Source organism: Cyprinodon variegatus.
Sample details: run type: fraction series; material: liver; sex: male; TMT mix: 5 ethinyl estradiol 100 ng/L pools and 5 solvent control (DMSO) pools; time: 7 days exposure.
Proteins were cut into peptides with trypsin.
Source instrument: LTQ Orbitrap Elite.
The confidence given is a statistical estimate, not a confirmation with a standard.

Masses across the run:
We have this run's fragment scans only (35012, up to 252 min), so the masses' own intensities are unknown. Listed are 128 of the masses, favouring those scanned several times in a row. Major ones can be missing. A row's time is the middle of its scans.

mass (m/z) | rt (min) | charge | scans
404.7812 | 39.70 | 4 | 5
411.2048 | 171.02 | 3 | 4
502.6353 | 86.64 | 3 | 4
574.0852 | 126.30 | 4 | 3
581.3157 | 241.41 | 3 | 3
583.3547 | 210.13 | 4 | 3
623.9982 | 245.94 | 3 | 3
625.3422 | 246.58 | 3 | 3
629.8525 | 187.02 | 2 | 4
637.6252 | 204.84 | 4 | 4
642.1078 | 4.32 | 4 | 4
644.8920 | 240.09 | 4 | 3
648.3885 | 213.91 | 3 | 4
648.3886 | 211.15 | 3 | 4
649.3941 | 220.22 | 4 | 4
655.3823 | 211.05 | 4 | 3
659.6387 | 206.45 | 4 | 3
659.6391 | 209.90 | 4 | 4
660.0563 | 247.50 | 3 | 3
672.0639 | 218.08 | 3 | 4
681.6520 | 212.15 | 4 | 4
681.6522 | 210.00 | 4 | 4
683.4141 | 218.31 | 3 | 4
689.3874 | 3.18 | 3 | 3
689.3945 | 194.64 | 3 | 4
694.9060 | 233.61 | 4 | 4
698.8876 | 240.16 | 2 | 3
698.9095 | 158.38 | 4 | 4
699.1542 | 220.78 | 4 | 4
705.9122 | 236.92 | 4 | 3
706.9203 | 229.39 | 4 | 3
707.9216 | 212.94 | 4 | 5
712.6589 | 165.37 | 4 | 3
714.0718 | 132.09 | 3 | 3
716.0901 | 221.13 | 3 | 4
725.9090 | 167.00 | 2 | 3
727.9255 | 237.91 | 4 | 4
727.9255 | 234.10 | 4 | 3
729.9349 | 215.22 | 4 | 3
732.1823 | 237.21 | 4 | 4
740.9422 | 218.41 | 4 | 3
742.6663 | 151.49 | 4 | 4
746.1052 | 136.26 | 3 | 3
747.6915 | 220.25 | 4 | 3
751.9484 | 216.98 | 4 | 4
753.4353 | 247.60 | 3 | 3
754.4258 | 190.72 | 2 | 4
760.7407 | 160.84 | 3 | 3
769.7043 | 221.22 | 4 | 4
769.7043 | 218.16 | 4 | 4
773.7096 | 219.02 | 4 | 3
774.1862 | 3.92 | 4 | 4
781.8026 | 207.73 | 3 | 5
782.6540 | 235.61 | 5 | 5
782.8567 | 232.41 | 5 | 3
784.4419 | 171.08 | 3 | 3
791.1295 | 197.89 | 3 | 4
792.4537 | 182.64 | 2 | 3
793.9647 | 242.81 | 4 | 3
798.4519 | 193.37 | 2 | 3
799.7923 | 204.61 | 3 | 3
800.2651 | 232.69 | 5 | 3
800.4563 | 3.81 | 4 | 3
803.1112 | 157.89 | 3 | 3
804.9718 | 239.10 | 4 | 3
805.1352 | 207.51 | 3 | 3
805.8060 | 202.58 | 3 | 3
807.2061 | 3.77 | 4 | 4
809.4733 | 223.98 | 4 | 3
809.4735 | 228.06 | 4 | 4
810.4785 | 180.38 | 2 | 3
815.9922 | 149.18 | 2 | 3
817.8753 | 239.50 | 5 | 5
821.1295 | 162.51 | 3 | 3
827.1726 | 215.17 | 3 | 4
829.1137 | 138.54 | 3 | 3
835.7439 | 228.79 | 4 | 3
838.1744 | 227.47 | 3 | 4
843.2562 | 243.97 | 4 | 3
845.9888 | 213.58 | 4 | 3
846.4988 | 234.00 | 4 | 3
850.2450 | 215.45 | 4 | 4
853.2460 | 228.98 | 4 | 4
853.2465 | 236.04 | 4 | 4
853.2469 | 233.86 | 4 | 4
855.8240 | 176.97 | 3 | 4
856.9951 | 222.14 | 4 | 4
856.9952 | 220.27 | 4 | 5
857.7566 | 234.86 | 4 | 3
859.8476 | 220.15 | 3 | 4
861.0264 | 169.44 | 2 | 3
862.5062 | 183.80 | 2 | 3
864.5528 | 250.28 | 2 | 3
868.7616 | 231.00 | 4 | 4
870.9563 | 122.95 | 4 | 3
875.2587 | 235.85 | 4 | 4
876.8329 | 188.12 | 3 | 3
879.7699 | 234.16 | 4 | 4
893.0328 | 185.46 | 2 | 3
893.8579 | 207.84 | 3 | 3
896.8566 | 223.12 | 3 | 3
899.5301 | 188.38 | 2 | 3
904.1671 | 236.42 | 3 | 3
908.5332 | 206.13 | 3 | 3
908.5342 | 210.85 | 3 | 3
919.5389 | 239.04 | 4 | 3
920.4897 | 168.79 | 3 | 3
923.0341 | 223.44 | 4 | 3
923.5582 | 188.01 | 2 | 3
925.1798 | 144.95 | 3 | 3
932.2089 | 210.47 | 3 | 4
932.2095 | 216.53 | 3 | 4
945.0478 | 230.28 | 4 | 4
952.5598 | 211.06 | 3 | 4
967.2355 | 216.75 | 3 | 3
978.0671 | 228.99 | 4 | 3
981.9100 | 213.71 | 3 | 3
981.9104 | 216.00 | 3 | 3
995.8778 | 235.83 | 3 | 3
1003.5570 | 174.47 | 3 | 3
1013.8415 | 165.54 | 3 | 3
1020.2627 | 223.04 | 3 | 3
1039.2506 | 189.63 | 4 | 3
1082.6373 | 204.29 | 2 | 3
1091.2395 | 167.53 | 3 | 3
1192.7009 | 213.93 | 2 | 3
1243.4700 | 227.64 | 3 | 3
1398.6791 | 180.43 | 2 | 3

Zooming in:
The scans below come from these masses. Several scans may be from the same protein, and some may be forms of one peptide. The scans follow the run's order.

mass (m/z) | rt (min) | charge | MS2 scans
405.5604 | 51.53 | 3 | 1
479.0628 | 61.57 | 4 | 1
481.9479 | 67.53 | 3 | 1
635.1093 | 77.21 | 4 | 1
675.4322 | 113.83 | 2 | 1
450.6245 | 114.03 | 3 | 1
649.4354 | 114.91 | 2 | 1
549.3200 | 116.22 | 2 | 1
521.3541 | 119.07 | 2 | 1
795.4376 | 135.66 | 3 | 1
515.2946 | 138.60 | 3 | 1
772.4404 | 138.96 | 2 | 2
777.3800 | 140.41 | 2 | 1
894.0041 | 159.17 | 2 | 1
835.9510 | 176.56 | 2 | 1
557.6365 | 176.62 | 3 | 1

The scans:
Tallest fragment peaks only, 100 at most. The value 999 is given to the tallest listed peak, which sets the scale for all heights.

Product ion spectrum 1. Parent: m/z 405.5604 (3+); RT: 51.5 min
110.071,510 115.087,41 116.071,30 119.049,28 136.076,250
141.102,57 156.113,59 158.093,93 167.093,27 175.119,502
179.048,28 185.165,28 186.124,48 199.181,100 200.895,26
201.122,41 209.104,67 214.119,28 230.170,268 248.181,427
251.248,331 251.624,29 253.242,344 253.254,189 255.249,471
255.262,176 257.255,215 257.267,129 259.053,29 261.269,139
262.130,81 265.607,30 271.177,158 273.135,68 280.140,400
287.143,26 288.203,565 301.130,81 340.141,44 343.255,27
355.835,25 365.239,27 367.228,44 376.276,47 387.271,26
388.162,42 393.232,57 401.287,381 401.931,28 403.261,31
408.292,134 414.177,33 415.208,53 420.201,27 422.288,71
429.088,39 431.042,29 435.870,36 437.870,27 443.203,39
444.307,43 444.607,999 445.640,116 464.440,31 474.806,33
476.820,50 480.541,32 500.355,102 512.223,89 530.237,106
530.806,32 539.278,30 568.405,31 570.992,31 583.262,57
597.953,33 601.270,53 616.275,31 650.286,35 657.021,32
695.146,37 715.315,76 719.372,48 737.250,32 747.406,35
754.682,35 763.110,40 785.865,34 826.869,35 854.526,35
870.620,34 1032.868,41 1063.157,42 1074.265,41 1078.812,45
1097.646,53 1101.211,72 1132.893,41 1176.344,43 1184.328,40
Putative peptide: AAHYSANVIIR, confident
Peak annotations:
H immonium	110.071
a2	115.087
Y immonium	136.076
y1-NH3	158.093
y1	175.119
b3-H2O	262.130
y2-NH3	271.177
b3	280.140
y2	288.203
internal HYS	388.162
y3	401.287
a4	415.208
b4	443.203
y4	500.355
b5-H2O	512.223
b5	530.237
b6-H2O	583.262
b6	601.270
b7	715.315

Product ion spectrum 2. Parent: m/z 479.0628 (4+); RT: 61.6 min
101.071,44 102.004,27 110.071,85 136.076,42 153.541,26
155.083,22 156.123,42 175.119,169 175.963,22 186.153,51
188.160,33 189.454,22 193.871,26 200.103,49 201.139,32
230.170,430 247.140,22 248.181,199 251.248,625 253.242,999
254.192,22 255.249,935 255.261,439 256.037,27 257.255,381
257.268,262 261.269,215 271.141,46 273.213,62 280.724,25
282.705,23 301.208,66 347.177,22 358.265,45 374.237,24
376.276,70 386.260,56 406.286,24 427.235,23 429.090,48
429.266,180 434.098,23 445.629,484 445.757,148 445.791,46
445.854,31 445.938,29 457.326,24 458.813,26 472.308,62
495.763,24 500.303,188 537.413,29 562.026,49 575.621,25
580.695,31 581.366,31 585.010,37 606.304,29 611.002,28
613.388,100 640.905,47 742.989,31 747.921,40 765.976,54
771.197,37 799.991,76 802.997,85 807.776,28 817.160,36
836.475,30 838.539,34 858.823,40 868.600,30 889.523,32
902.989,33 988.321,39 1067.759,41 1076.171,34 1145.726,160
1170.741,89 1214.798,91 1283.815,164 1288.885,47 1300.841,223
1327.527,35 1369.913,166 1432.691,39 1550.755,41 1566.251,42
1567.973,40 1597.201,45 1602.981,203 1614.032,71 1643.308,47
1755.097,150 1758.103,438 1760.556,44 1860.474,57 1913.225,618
Putative peptide: (tmt)-AQALPK(tmt)VNTK(tmt)R, fairly confident
Peak annotations:
Q immonium	101.071
y1	175.119
cleaved tag	230.170
a1	273.213
b1	301.208
y4++	374.237
b2	429.266
a3	472.308
b3	500.303
b4	613.388
b8++	640.905
y9++	742.989
y7-NH3	1283.815
y7	1300.841
precursor	1913.225

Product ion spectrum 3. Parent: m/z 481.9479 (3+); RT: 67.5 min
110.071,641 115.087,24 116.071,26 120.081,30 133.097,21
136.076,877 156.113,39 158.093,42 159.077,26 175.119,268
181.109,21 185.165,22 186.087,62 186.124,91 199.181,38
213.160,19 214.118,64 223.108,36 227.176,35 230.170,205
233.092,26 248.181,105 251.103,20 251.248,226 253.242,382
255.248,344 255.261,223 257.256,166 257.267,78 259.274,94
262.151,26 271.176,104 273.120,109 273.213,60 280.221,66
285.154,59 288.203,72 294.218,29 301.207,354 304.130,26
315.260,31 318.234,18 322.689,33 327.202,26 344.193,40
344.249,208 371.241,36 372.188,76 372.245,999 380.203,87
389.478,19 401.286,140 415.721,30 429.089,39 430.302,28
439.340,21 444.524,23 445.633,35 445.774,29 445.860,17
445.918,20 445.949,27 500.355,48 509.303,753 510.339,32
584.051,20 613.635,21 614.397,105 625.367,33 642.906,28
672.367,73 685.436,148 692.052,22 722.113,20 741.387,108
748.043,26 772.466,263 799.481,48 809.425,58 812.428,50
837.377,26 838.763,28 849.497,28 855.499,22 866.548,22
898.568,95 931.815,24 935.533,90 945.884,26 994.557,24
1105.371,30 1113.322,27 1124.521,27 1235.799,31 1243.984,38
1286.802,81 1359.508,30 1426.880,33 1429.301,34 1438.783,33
Relative to scan 1, the neutral mass is about 229.16 Da heavier. Shared peaks include scan 1's y1, y2, y3 and y4. Shifted by that mass: that scan's b3 to 509.303, b4 to 672.367.
Putative peptide: (tmt)-AAHYSANVIIR, confident
Peak annotations:
H immonium	110.071
Y immonium	136.076
y1-NH3	158.093
internal SA	159.077
y1	175.119
internal VI-CO	185.165
internal AN	186.087
internal NV-CO	186.124
internal II-CO	199.181
internal VI	213.160
internal NV	214.118
internal YS-CO	223.108
internal II	227.176
cleaved tag	230.170
internal YS-H2O	233.092
internal YS	251.103
y2-NH3	271.176
internal SAN	273.120
a1	273.213
internal ANV	285.154
y2	288.203
b1	301.207
internal NVI	327.202
a2	344.249
internal SANV	372.188
b2	372.245
b5++	380.203
y3	401.286
b6++	415.721
y4	500.355
b3	509.303
y5	614.397
b4	672.367
y6	685.436
b5-H2O	741.387
y7	772.466
b6-H2O	812.428
y8	935.533

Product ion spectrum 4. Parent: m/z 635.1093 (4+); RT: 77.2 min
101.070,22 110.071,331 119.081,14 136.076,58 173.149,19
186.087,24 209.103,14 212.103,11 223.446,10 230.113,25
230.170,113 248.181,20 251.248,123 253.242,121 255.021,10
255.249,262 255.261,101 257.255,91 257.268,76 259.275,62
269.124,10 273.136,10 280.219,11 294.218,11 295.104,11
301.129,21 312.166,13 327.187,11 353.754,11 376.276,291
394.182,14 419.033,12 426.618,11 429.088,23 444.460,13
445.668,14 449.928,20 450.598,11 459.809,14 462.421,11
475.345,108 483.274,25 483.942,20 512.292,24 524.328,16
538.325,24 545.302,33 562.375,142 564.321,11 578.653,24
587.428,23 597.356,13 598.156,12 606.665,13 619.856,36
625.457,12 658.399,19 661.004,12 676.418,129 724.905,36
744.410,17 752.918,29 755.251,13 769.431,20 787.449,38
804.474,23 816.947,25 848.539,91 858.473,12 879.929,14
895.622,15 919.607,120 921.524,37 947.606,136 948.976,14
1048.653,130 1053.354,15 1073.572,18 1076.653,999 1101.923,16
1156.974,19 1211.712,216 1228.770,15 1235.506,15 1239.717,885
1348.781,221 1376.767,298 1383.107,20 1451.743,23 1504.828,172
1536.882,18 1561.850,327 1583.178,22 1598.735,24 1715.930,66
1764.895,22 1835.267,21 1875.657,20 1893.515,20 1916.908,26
Putative peptide: (tmt)-K(tmt)FNVEYHAGGATQNSVK(tmt), confident
Peak annotations:
Q immonium	101.070
H immonium	110.071
Y immonium	136.076
internal AGG	186.087
internal HA	209.103
internal TQ-H2O	212.103
internal TQ	230.113
cleaved tag	230.170
internal YH-CO	273.136
b1++	294.218
internal YH	301.129
y1	376.276
y2	475.345
b8+++	483.274
y3	562.375
b12+++	578.653
b1	587.428
y4	676.418
b9-NH3++	744.410
b9++	752.918
y5-NH3	787.449
y5	804.474
b11++	816.947
b3	848.539
b12-H2O++	858.473
a4	919.607
b4	947.606
a5	1048.653
y9-NH3	1073.572
b5	1076.653
a6	1211.712
b6	1239.717
a7	1348.781
b7	1376.767
b9	1504.828
b10	1561.850
b12-H2O	1715.930

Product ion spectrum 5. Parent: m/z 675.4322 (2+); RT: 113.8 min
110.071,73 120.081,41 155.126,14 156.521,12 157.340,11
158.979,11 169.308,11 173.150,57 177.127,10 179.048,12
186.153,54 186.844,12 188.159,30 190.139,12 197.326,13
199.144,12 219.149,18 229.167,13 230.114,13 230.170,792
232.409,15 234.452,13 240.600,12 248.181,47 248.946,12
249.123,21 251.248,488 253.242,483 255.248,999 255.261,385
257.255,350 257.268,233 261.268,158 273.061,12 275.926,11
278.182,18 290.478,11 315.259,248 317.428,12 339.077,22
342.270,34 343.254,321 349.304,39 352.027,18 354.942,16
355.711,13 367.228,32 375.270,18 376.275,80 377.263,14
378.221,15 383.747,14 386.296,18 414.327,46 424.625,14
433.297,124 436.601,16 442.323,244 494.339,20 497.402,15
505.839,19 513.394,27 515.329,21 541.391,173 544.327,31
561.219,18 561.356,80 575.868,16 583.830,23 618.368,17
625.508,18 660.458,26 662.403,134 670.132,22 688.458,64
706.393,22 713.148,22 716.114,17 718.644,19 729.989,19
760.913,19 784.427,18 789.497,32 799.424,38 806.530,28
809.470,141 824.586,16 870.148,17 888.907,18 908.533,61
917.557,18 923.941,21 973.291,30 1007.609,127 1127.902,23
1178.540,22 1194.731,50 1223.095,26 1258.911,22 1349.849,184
Putative peptide: (tmt)-IVVFTQGK(tmt), fairly confident or (tmt)-LVVFTQGK(tmt), doubtful
Peak annotations, assuming the first:
F immonium	120.081
cleaved tag	230.170
a1	315.259
b1	343.254
y1	376.275
a2	414.327
y2	433.297
b2	442.323
a3	513.394
b3	541.391
y3-NH3	544.327
y3	561.356
y4	662.403
b4	688.458
y5	809.470
y6	908.533
b6	917.557
y7	1007.609
precursor	1349.849

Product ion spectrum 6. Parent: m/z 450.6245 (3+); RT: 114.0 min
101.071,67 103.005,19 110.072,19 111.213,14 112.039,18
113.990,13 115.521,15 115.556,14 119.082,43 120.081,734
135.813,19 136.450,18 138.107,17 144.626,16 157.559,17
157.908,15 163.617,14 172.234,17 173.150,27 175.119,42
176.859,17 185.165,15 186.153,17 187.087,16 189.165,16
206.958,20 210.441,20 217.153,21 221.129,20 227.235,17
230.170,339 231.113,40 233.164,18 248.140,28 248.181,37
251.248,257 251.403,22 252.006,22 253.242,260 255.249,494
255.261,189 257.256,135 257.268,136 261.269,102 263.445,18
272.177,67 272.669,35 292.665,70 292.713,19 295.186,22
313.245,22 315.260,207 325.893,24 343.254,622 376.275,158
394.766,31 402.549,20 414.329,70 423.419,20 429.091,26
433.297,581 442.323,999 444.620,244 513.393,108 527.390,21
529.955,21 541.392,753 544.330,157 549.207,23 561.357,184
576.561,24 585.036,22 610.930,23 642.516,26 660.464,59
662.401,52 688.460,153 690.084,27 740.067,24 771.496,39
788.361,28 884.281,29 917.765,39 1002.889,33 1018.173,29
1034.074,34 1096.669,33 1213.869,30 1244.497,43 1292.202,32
Same neutral mass as scan 5, in a different charge state and at about the same time. The peaks in common include scan 5's b1, b2, b3, b4, y1, y2, y3 and y4.
Putative peptide: (tmt)-IVVFTQGK(tmt), fairly confident or (tmt)-LVVFTQGK(tmt), doubtful
Peak annotations, assuming the first:
Q immonium	101.071
F immonium	120.081
y2++	217.153
cleaved tag	230.170
y3-NH3++	272.669
a1	315.260
b1	343.254
y1	376.275
a2	414.329
y2	433.297
b2	442.323
precursor-H2O+++	444.620
a3	513.393
b3	541.392
y3-NH3	544.330
y3	561.357
a4	660.464
y4	662.401
b4	688.460
b5-H2O	771.496

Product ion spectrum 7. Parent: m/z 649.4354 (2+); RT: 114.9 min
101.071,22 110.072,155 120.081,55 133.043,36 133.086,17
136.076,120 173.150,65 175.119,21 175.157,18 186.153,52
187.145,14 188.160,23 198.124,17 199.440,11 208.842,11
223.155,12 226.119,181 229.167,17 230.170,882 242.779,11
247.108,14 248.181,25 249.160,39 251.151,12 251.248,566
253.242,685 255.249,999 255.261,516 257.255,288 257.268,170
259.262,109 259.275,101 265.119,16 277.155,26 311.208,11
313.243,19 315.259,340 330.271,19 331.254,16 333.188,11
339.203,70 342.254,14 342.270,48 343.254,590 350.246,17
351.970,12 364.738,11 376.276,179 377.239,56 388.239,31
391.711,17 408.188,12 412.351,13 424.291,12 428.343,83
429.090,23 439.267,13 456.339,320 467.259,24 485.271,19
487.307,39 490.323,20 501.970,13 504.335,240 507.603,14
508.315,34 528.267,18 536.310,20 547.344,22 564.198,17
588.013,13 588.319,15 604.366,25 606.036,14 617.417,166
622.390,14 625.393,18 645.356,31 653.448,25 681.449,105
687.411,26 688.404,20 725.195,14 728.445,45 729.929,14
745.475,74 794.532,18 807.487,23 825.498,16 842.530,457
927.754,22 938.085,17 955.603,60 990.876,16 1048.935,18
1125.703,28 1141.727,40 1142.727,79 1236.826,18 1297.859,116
Putative peptide: (tmt)-LLPQIQK(tmt), confident
Peak annotations:
Q immonium	101.071
cleaved tag	230.170
a1	315.259
internal LPQ	339.203
b1	343.254
y1	376.276
a2	428.343
b2	456.339
internal PQIQ	467.259
y2-NH3	487.307
y2	504.335
y3	617.417
b4	681.449
y4-NH3	728.445
y4	745.475
b5	794.532
y5-NH3	825.498
y5	842.530
precursor	1297.859

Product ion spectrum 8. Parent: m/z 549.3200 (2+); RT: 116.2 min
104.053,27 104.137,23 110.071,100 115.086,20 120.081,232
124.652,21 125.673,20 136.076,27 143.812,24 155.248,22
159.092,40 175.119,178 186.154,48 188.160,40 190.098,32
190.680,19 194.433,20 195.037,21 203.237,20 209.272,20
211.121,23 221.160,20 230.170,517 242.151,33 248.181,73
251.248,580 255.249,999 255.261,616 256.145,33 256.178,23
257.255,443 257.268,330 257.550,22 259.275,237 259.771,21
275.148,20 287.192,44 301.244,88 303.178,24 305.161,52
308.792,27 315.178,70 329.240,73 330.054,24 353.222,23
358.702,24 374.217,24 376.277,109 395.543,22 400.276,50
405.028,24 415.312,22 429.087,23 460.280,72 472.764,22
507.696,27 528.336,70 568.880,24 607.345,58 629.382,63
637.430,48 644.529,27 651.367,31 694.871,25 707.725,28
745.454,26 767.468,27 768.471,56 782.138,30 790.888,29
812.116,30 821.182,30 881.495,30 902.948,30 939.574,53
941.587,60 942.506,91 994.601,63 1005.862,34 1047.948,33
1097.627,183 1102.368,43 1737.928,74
Putative peptide: (tmt)-GLQTFFR, doubtful
Peak annotations:
F immonium	120.081
y1	175.119
cleaved tag	230.170
b1	287.192
y2-NH3	305.161
b2	400.276
b3	528.336
b4	629.382
precursor	1097.627

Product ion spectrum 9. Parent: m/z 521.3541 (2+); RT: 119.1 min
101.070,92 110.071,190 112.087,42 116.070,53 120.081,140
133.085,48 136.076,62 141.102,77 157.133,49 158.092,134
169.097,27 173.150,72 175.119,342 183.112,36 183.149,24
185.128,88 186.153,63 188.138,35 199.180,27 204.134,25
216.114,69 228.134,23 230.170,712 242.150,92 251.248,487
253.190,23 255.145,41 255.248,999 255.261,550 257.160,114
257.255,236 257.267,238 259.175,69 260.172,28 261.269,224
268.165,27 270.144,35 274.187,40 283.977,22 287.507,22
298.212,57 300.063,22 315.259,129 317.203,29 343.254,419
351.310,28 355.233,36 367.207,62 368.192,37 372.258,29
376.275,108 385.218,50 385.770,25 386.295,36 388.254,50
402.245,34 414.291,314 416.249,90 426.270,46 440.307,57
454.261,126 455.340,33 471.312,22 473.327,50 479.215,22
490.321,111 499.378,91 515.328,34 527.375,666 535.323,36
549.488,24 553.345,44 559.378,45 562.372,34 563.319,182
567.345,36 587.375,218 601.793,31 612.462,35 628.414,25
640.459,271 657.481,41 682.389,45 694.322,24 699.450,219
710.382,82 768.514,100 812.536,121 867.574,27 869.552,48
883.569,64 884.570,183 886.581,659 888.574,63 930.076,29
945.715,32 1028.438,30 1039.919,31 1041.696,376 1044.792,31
Putative peptide: (tmt)-LALLQVR, confident
Peak annotations:
Q immonium	101.070
R-NH3 immonium	112.087
y1-NH3	158.092
y1	175.119
cleaved tag	230.170
y2-NH3	257.160
y2	274.187
internal ALL	298.212
a1	315.259
b1	343.254
internal LLQ	355.233
y3-NH3	385.218
a2	386.295
y3	402.245
b2	414.291
internal ALLQ	426.270
a3	499.378
y4	515.328
b3	527.375
a4	612.462
y5	628.414
b4	640.459
y6	699.450
b5	768.514
precursor	1041.696

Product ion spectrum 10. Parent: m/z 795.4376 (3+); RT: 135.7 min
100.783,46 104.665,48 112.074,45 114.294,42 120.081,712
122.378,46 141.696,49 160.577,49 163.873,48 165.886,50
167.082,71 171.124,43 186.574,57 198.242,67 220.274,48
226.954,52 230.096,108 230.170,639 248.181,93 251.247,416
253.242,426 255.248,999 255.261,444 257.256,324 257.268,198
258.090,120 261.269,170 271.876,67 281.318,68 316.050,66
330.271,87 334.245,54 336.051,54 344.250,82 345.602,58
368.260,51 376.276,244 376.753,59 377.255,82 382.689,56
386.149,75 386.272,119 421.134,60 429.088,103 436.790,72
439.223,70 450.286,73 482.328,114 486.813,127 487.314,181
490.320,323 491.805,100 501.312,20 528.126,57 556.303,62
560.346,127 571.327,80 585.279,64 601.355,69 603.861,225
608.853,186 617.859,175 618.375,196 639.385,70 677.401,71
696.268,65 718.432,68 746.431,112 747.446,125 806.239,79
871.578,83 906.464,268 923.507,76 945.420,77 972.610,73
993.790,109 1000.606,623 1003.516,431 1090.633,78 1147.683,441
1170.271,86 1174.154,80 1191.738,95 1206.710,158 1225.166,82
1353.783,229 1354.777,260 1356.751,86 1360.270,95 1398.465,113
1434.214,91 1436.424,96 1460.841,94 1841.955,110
Putative peptide: (tmt)-RLPVGFTFSFPC(cam)QQNK(tmt), confident
Peak annotations:
F immonium	120.081
cleaved tag	230.170
y1	376.276
b5++	376.753
internal PC(cam)Q	386.149
b1	386.272
b6++	450.286
b2-NH3	482.328
y2	490.320
b7-H2O++	491.805
y3-NH3	601.355
b9-H2O++	608.853
b9++	617.859
y3	618.375
y4	746.431
y5	906.464
b7	1000.606
y6	1003.516
b8	1147.683
b11-H2O	1460.841

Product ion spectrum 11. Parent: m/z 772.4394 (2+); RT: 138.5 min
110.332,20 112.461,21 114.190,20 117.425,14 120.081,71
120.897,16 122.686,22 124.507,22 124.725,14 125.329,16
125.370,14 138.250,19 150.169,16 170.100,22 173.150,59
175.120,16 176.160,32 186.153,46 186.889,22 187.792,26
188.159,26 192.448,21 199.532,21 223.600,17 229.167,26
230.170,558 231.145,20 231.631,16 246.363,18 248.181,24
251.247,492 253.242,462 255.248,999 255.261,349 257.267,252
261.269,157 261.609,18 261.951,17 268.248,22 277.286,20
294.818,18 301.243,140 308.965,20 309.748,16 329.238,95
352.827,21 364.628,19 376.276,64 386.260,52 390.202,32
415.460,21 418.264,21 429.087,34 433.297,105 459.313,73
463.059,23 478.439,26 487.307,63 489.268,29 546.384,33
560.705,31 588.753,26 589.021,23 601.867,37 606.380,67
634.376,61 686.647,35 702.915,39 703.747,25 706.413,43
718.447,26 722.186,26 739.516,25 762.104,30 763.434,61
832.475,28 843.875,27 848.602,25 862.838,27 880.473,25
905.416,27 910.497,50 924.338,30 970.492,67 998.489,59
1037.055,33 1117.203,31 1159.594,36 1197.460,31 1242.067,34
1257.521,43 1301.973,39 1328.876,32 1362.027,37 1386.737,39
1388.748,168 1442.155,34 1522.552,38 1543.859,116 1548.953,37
Putative peptide: (tmt)-VGTFFGC(cam)IGK(tmt), fairly confident
Peak annotations:
F immonium	120.081
cleaved tag	230.170
a1	301.243
b1	329.238
y1	376.276
b2	386.260
y2	433.297
a3	459.313
b3	487.307
y3	546.384
a4	606.380
b4	634.376
y4	706.413
y5	763.434
y6	910.497
b7	998.489

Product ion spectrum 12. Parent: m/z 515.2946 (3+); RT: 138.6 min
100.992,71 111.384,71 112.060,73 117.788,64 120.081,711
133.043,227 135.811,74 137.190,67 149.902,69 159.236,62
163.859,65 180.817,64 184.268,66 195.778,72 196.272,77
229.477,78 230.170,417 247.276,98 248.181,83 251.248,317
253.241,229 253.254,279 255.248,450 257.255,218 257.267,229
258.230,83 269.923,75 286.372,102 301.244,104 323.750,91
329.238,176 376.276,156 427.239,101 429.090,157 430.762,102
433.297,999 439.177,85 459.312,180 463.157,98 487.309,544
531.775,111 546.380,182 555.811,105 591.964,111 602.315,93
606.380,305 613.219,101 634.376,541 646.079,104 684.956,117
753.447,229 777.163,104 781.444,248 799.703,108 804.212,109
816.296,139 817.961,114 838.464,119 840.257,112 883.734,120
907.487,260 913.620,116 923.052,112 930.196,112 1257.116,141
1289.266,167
Same neutral mass as scan 11, in a different charge state and at about the same time. Shared peaks include that scan's b1, b3, b4, y1, y2 and y3.
Putative peptide: (tmt)-VGTFFGC(cam)IGK(tmt), confident
Peak annotations:
F immonium	120.081
C(cam) immonium	133.043
cleaved tag	230.170
a1	301.244
b1	329.238
y1	376.276
y2	433.297
a3	459.312
b3	487.309
y3	546.380
a4	606.380
b4	634.376
a5	753.447
b5	781.444
b6	838.464

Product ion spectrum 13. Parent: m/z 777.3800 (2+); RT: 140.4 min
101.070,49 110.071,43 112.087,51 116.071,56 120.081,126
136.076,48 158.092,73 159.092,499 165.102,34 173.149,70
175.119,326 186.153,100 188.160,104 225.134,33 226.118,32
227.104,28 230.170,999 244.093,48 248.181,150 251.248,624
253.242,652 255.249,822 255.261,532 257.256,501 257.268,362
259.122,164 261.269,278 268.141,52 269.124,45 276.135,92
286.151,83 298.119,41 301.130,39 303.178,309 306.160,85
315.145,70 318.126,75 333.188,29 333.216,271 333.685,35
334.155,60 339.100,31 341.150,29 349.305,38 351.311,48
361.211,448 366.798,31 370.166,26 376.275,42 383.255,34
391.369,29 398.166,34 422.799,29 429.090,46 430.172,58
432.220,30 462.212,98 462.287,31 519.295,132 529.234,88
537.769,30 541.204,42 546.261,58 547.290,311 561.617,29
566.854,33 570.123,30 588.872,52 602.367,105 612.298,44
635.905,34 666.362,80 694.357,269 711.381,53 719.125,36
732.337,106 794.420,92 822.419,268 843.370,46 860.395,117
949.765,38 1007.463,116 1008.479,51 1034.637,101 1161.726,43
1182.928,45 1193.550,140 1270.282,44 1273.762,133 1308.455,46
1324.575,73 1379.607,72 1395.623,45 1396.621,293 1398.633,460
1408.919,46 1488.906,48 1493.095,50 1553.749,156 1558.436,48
Putative peptide: (tmt)-MWFQWNEQR, confident
Peak annotations:
Q immonium	101.070
R-NH3 immonium	112.087
F immonium	120.081
y1-NH3	158.092
W immonium	159.092
y1	175.119
cleaved tag	230.170
y2-NH3	286.151
y2	303.178
a1	333.216
b1	361.211
internal WNE	430.172
y3	432.220
internal WFQ	462.212
a2	519.295
y4-NH3	529.234
y4	546.261
b2	547.290
a3	666.362
b3	694.357
y5	732.337
a4	794.420
b4	822.419
y6-NH3	843.370
y6	860.395
y7	1007.463
b5	1008.479
y8	1193.550
precursor	1553.749

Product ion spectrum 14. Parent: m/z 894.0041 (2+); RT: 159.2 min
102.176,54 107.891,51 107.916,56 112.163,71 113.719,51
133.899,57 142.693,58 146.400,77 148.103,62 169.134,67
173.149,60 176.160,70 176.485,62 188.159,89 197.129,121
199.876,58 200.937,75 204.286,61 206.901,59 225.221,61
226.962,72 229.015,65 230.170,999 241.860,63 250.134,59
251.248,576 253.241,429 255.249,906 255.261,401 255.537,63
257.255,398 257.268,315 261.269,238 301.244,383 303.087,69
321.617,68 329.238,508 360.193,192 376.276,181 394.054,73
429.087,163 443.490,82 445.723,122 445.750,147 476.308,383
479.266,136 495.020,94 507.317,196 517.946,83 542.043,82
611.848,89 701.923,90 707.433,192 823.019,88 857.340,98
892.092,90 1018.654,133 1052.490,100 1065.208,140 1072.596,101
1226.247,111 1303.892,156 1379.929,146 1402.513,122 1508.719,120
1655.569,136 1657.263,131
Putative peptide: (tmt)-VFPVYMNSLMK(tmt), leaning
Peak annotations:
cleaved tag	230.170
a1	301.244
b1	329.238
y1	376.276
b2	476.308
y2	507.317
y4	707.433

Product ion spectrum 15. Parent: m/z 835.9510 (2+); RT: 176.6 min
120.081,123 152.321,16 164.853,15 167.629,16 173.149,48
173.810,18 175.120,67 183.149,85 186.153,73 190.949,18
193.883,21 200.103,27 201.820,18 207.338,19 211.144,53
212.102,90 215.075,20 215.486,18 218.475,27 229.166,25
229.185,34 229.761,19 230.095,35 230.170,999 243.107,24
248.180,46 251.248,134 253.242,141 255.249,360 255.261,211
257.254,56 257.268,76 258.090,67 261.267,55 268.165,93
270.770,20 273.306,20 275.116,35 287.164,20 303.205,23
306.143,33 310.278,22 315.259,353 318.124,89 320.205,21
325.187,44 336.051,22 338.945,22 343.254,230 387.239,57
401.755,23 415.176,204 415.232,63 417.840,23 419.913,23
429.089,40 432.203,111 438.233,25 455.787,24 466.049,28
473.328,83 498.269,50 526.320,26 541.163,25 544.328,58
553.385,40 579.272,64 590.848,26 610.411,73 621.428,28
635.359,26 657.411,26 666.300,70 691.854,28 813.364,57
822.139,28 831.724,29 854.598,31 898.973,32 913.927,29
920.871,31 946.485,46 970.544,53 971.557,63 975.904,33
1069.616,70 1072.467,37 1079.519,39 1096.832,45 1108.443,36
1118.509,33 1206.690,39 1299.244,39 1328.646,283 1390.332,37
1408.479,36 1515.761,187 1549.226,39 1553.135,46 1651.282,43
Putative peptide: (tmt)-LPLGFTFSFPC(cam)R, confident
Peak annotations:
F immonium	120.081
y1	175.120
cleaved tag	230.170
internal PLG	268.165
internal GFT	306.143
a1	315.259
y2-NH3	318.124
b1	343.254
y3-NH3	415.176
internal PLGF	415.232
y3	432.203
b3	553.385
y4	579.272
b4	610.411
y5	666.300
y6	813.364
y9	1118.509
y11	1328.646

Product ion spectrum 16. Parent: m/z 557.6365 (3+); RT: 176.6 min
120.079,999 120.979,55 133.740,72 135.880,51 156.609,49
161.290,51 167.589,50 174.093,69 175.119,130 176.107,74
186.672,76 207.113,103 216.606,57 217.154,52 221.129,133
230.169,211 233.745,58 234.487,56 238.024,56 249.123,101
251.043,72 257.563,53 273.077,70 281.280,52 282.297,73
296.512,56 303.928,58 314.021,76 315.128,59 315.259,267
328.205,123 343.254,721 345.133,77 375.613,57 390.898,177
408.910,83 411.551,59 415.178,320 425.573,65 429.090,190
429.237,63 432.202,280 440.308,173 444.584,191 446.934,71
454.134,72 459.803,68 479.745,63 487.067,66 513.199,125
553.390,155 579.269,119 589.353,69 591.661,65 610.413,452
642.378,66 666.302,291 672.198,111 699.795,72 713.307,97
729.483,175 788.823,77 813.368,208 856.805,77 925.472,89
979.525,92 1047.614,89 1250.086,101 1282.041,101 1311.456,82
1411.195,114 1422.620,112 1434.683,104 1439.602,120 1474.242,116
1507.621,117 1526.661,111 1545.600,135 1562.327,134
The same neutral mass as scan 15, in a different charge state and at about the same time. Recurring here: scan 15's b1, b3, b4, y1, y3, y4, y5 and y6.
Putative peptide: (tmt)-LPLGFTFSFPC(cam)R, confident
Peak annotations:
F immonium	120.079
y1	175.119
y3++	216.606
internal FT-CO	221.129
cleaved tag	230.169
internal FT	249.123
a1	315.259
b1	343.254
y3-NH3	415.178
y3	432.202
b2	440.308
b3	553.390
y4	579.269
b4	610.413
y5	666.302
y6	813.368

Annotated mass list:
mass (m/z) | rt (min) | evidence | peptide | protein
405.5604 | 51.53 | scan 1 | AAHYSANVIIR | Adenosine kinase (A0A3Q2DBL2)
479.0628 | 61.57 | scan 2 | (tmt)-AQALPK(tmt)VNTK(tmt)R | Adenosine kinase (A0A3Q2DBL2)
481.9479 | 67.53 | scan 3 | (tmt)-AAHYSANVIIR | Adenosine kinase (A0A3Q2DBL2)
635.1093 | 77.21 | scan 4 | (tmt)-K(tmt)FNVEYHAGGATQNSVK(tmt) | Adenosine kinase (A0A3Q2DBL2)
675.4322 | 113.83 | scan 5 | (tmt)-IVVFTQGK(tmt) | Adenosine kinase (A0A3Q2DBL2)
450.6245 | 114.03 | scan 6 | (tmt)-IVVFTQGK(tmt) | Adenosine kinase (A0A3Q2DBL2)
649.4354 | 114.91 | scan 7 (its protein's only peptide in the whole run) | (tmt)-LLPQIQK(tmt) | Carboxylic ester hydrolase (A0A3Q2DB06) (rests on one peptide)
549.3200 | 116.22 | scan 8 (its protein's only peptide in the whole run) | (tmt)-GLQTFFR (only a guess) | Palmitoyltransferase (A0A3Q2CKW5), if the peptide is right (rests on one peptide)
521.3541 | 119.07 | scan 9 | (tmt)-LALLQVR | hexokinase (A0A3Q2CRP7)
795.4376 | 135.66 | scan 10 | (tmt)-RLPVGFTFSFPC(cam)QQNK(tmt) | hexokinase (A0A3Q2CRP7)
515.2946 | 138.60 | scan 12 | (tmt)-VGTFFGC(cam)IGK(tmt) | Adenosine kinase (A0A3Q2DBL2)
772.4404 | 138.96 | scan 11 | (tmt)-VGTFFGC(cam)IGK(tmt) | Adenosine kinase (A0A3Q2DBL2)
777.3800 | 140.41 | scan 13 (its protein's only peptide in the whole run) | (tmt)-MWFQWNEQR | Surfeit locus protein 4 (A0A3Q2EBB8) (rests on one peptide)
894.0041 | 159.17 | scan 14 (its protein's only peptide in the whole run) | (tmt)-VFPVYMNSLMK(tmt) (uncertain) | SEC24 homolog D, COPII coat complex component (A0A3Q2GRL7), if the peptide is right (rests on one peptide)
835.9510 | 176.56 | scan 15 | (tmt)-LPLGFTFSFPC(cam)R | hexokinase (A0A3Q2CRP7)
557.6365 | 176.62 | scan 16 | (tmt)-LPLGFTFSFPC(cam)R | hexokinase (A0A3Q2CRP7)

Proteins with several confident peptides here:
- Scans 1, 2, 3, 4, 5, 6, 11 and 12: 5 peptides of Adenosine kinase (A0A3Q2DBL2). These scans cover residues 81-97, 109-118, 274-284, 287-294 and 348-358 of its 371 residues.
- Scans 9, 10, 15 and 16: 3 peptides of hexokinase (A0A3Q2CRP7). These scans cover residues 147-162, 596-607 and 795-801 of its 918 residues.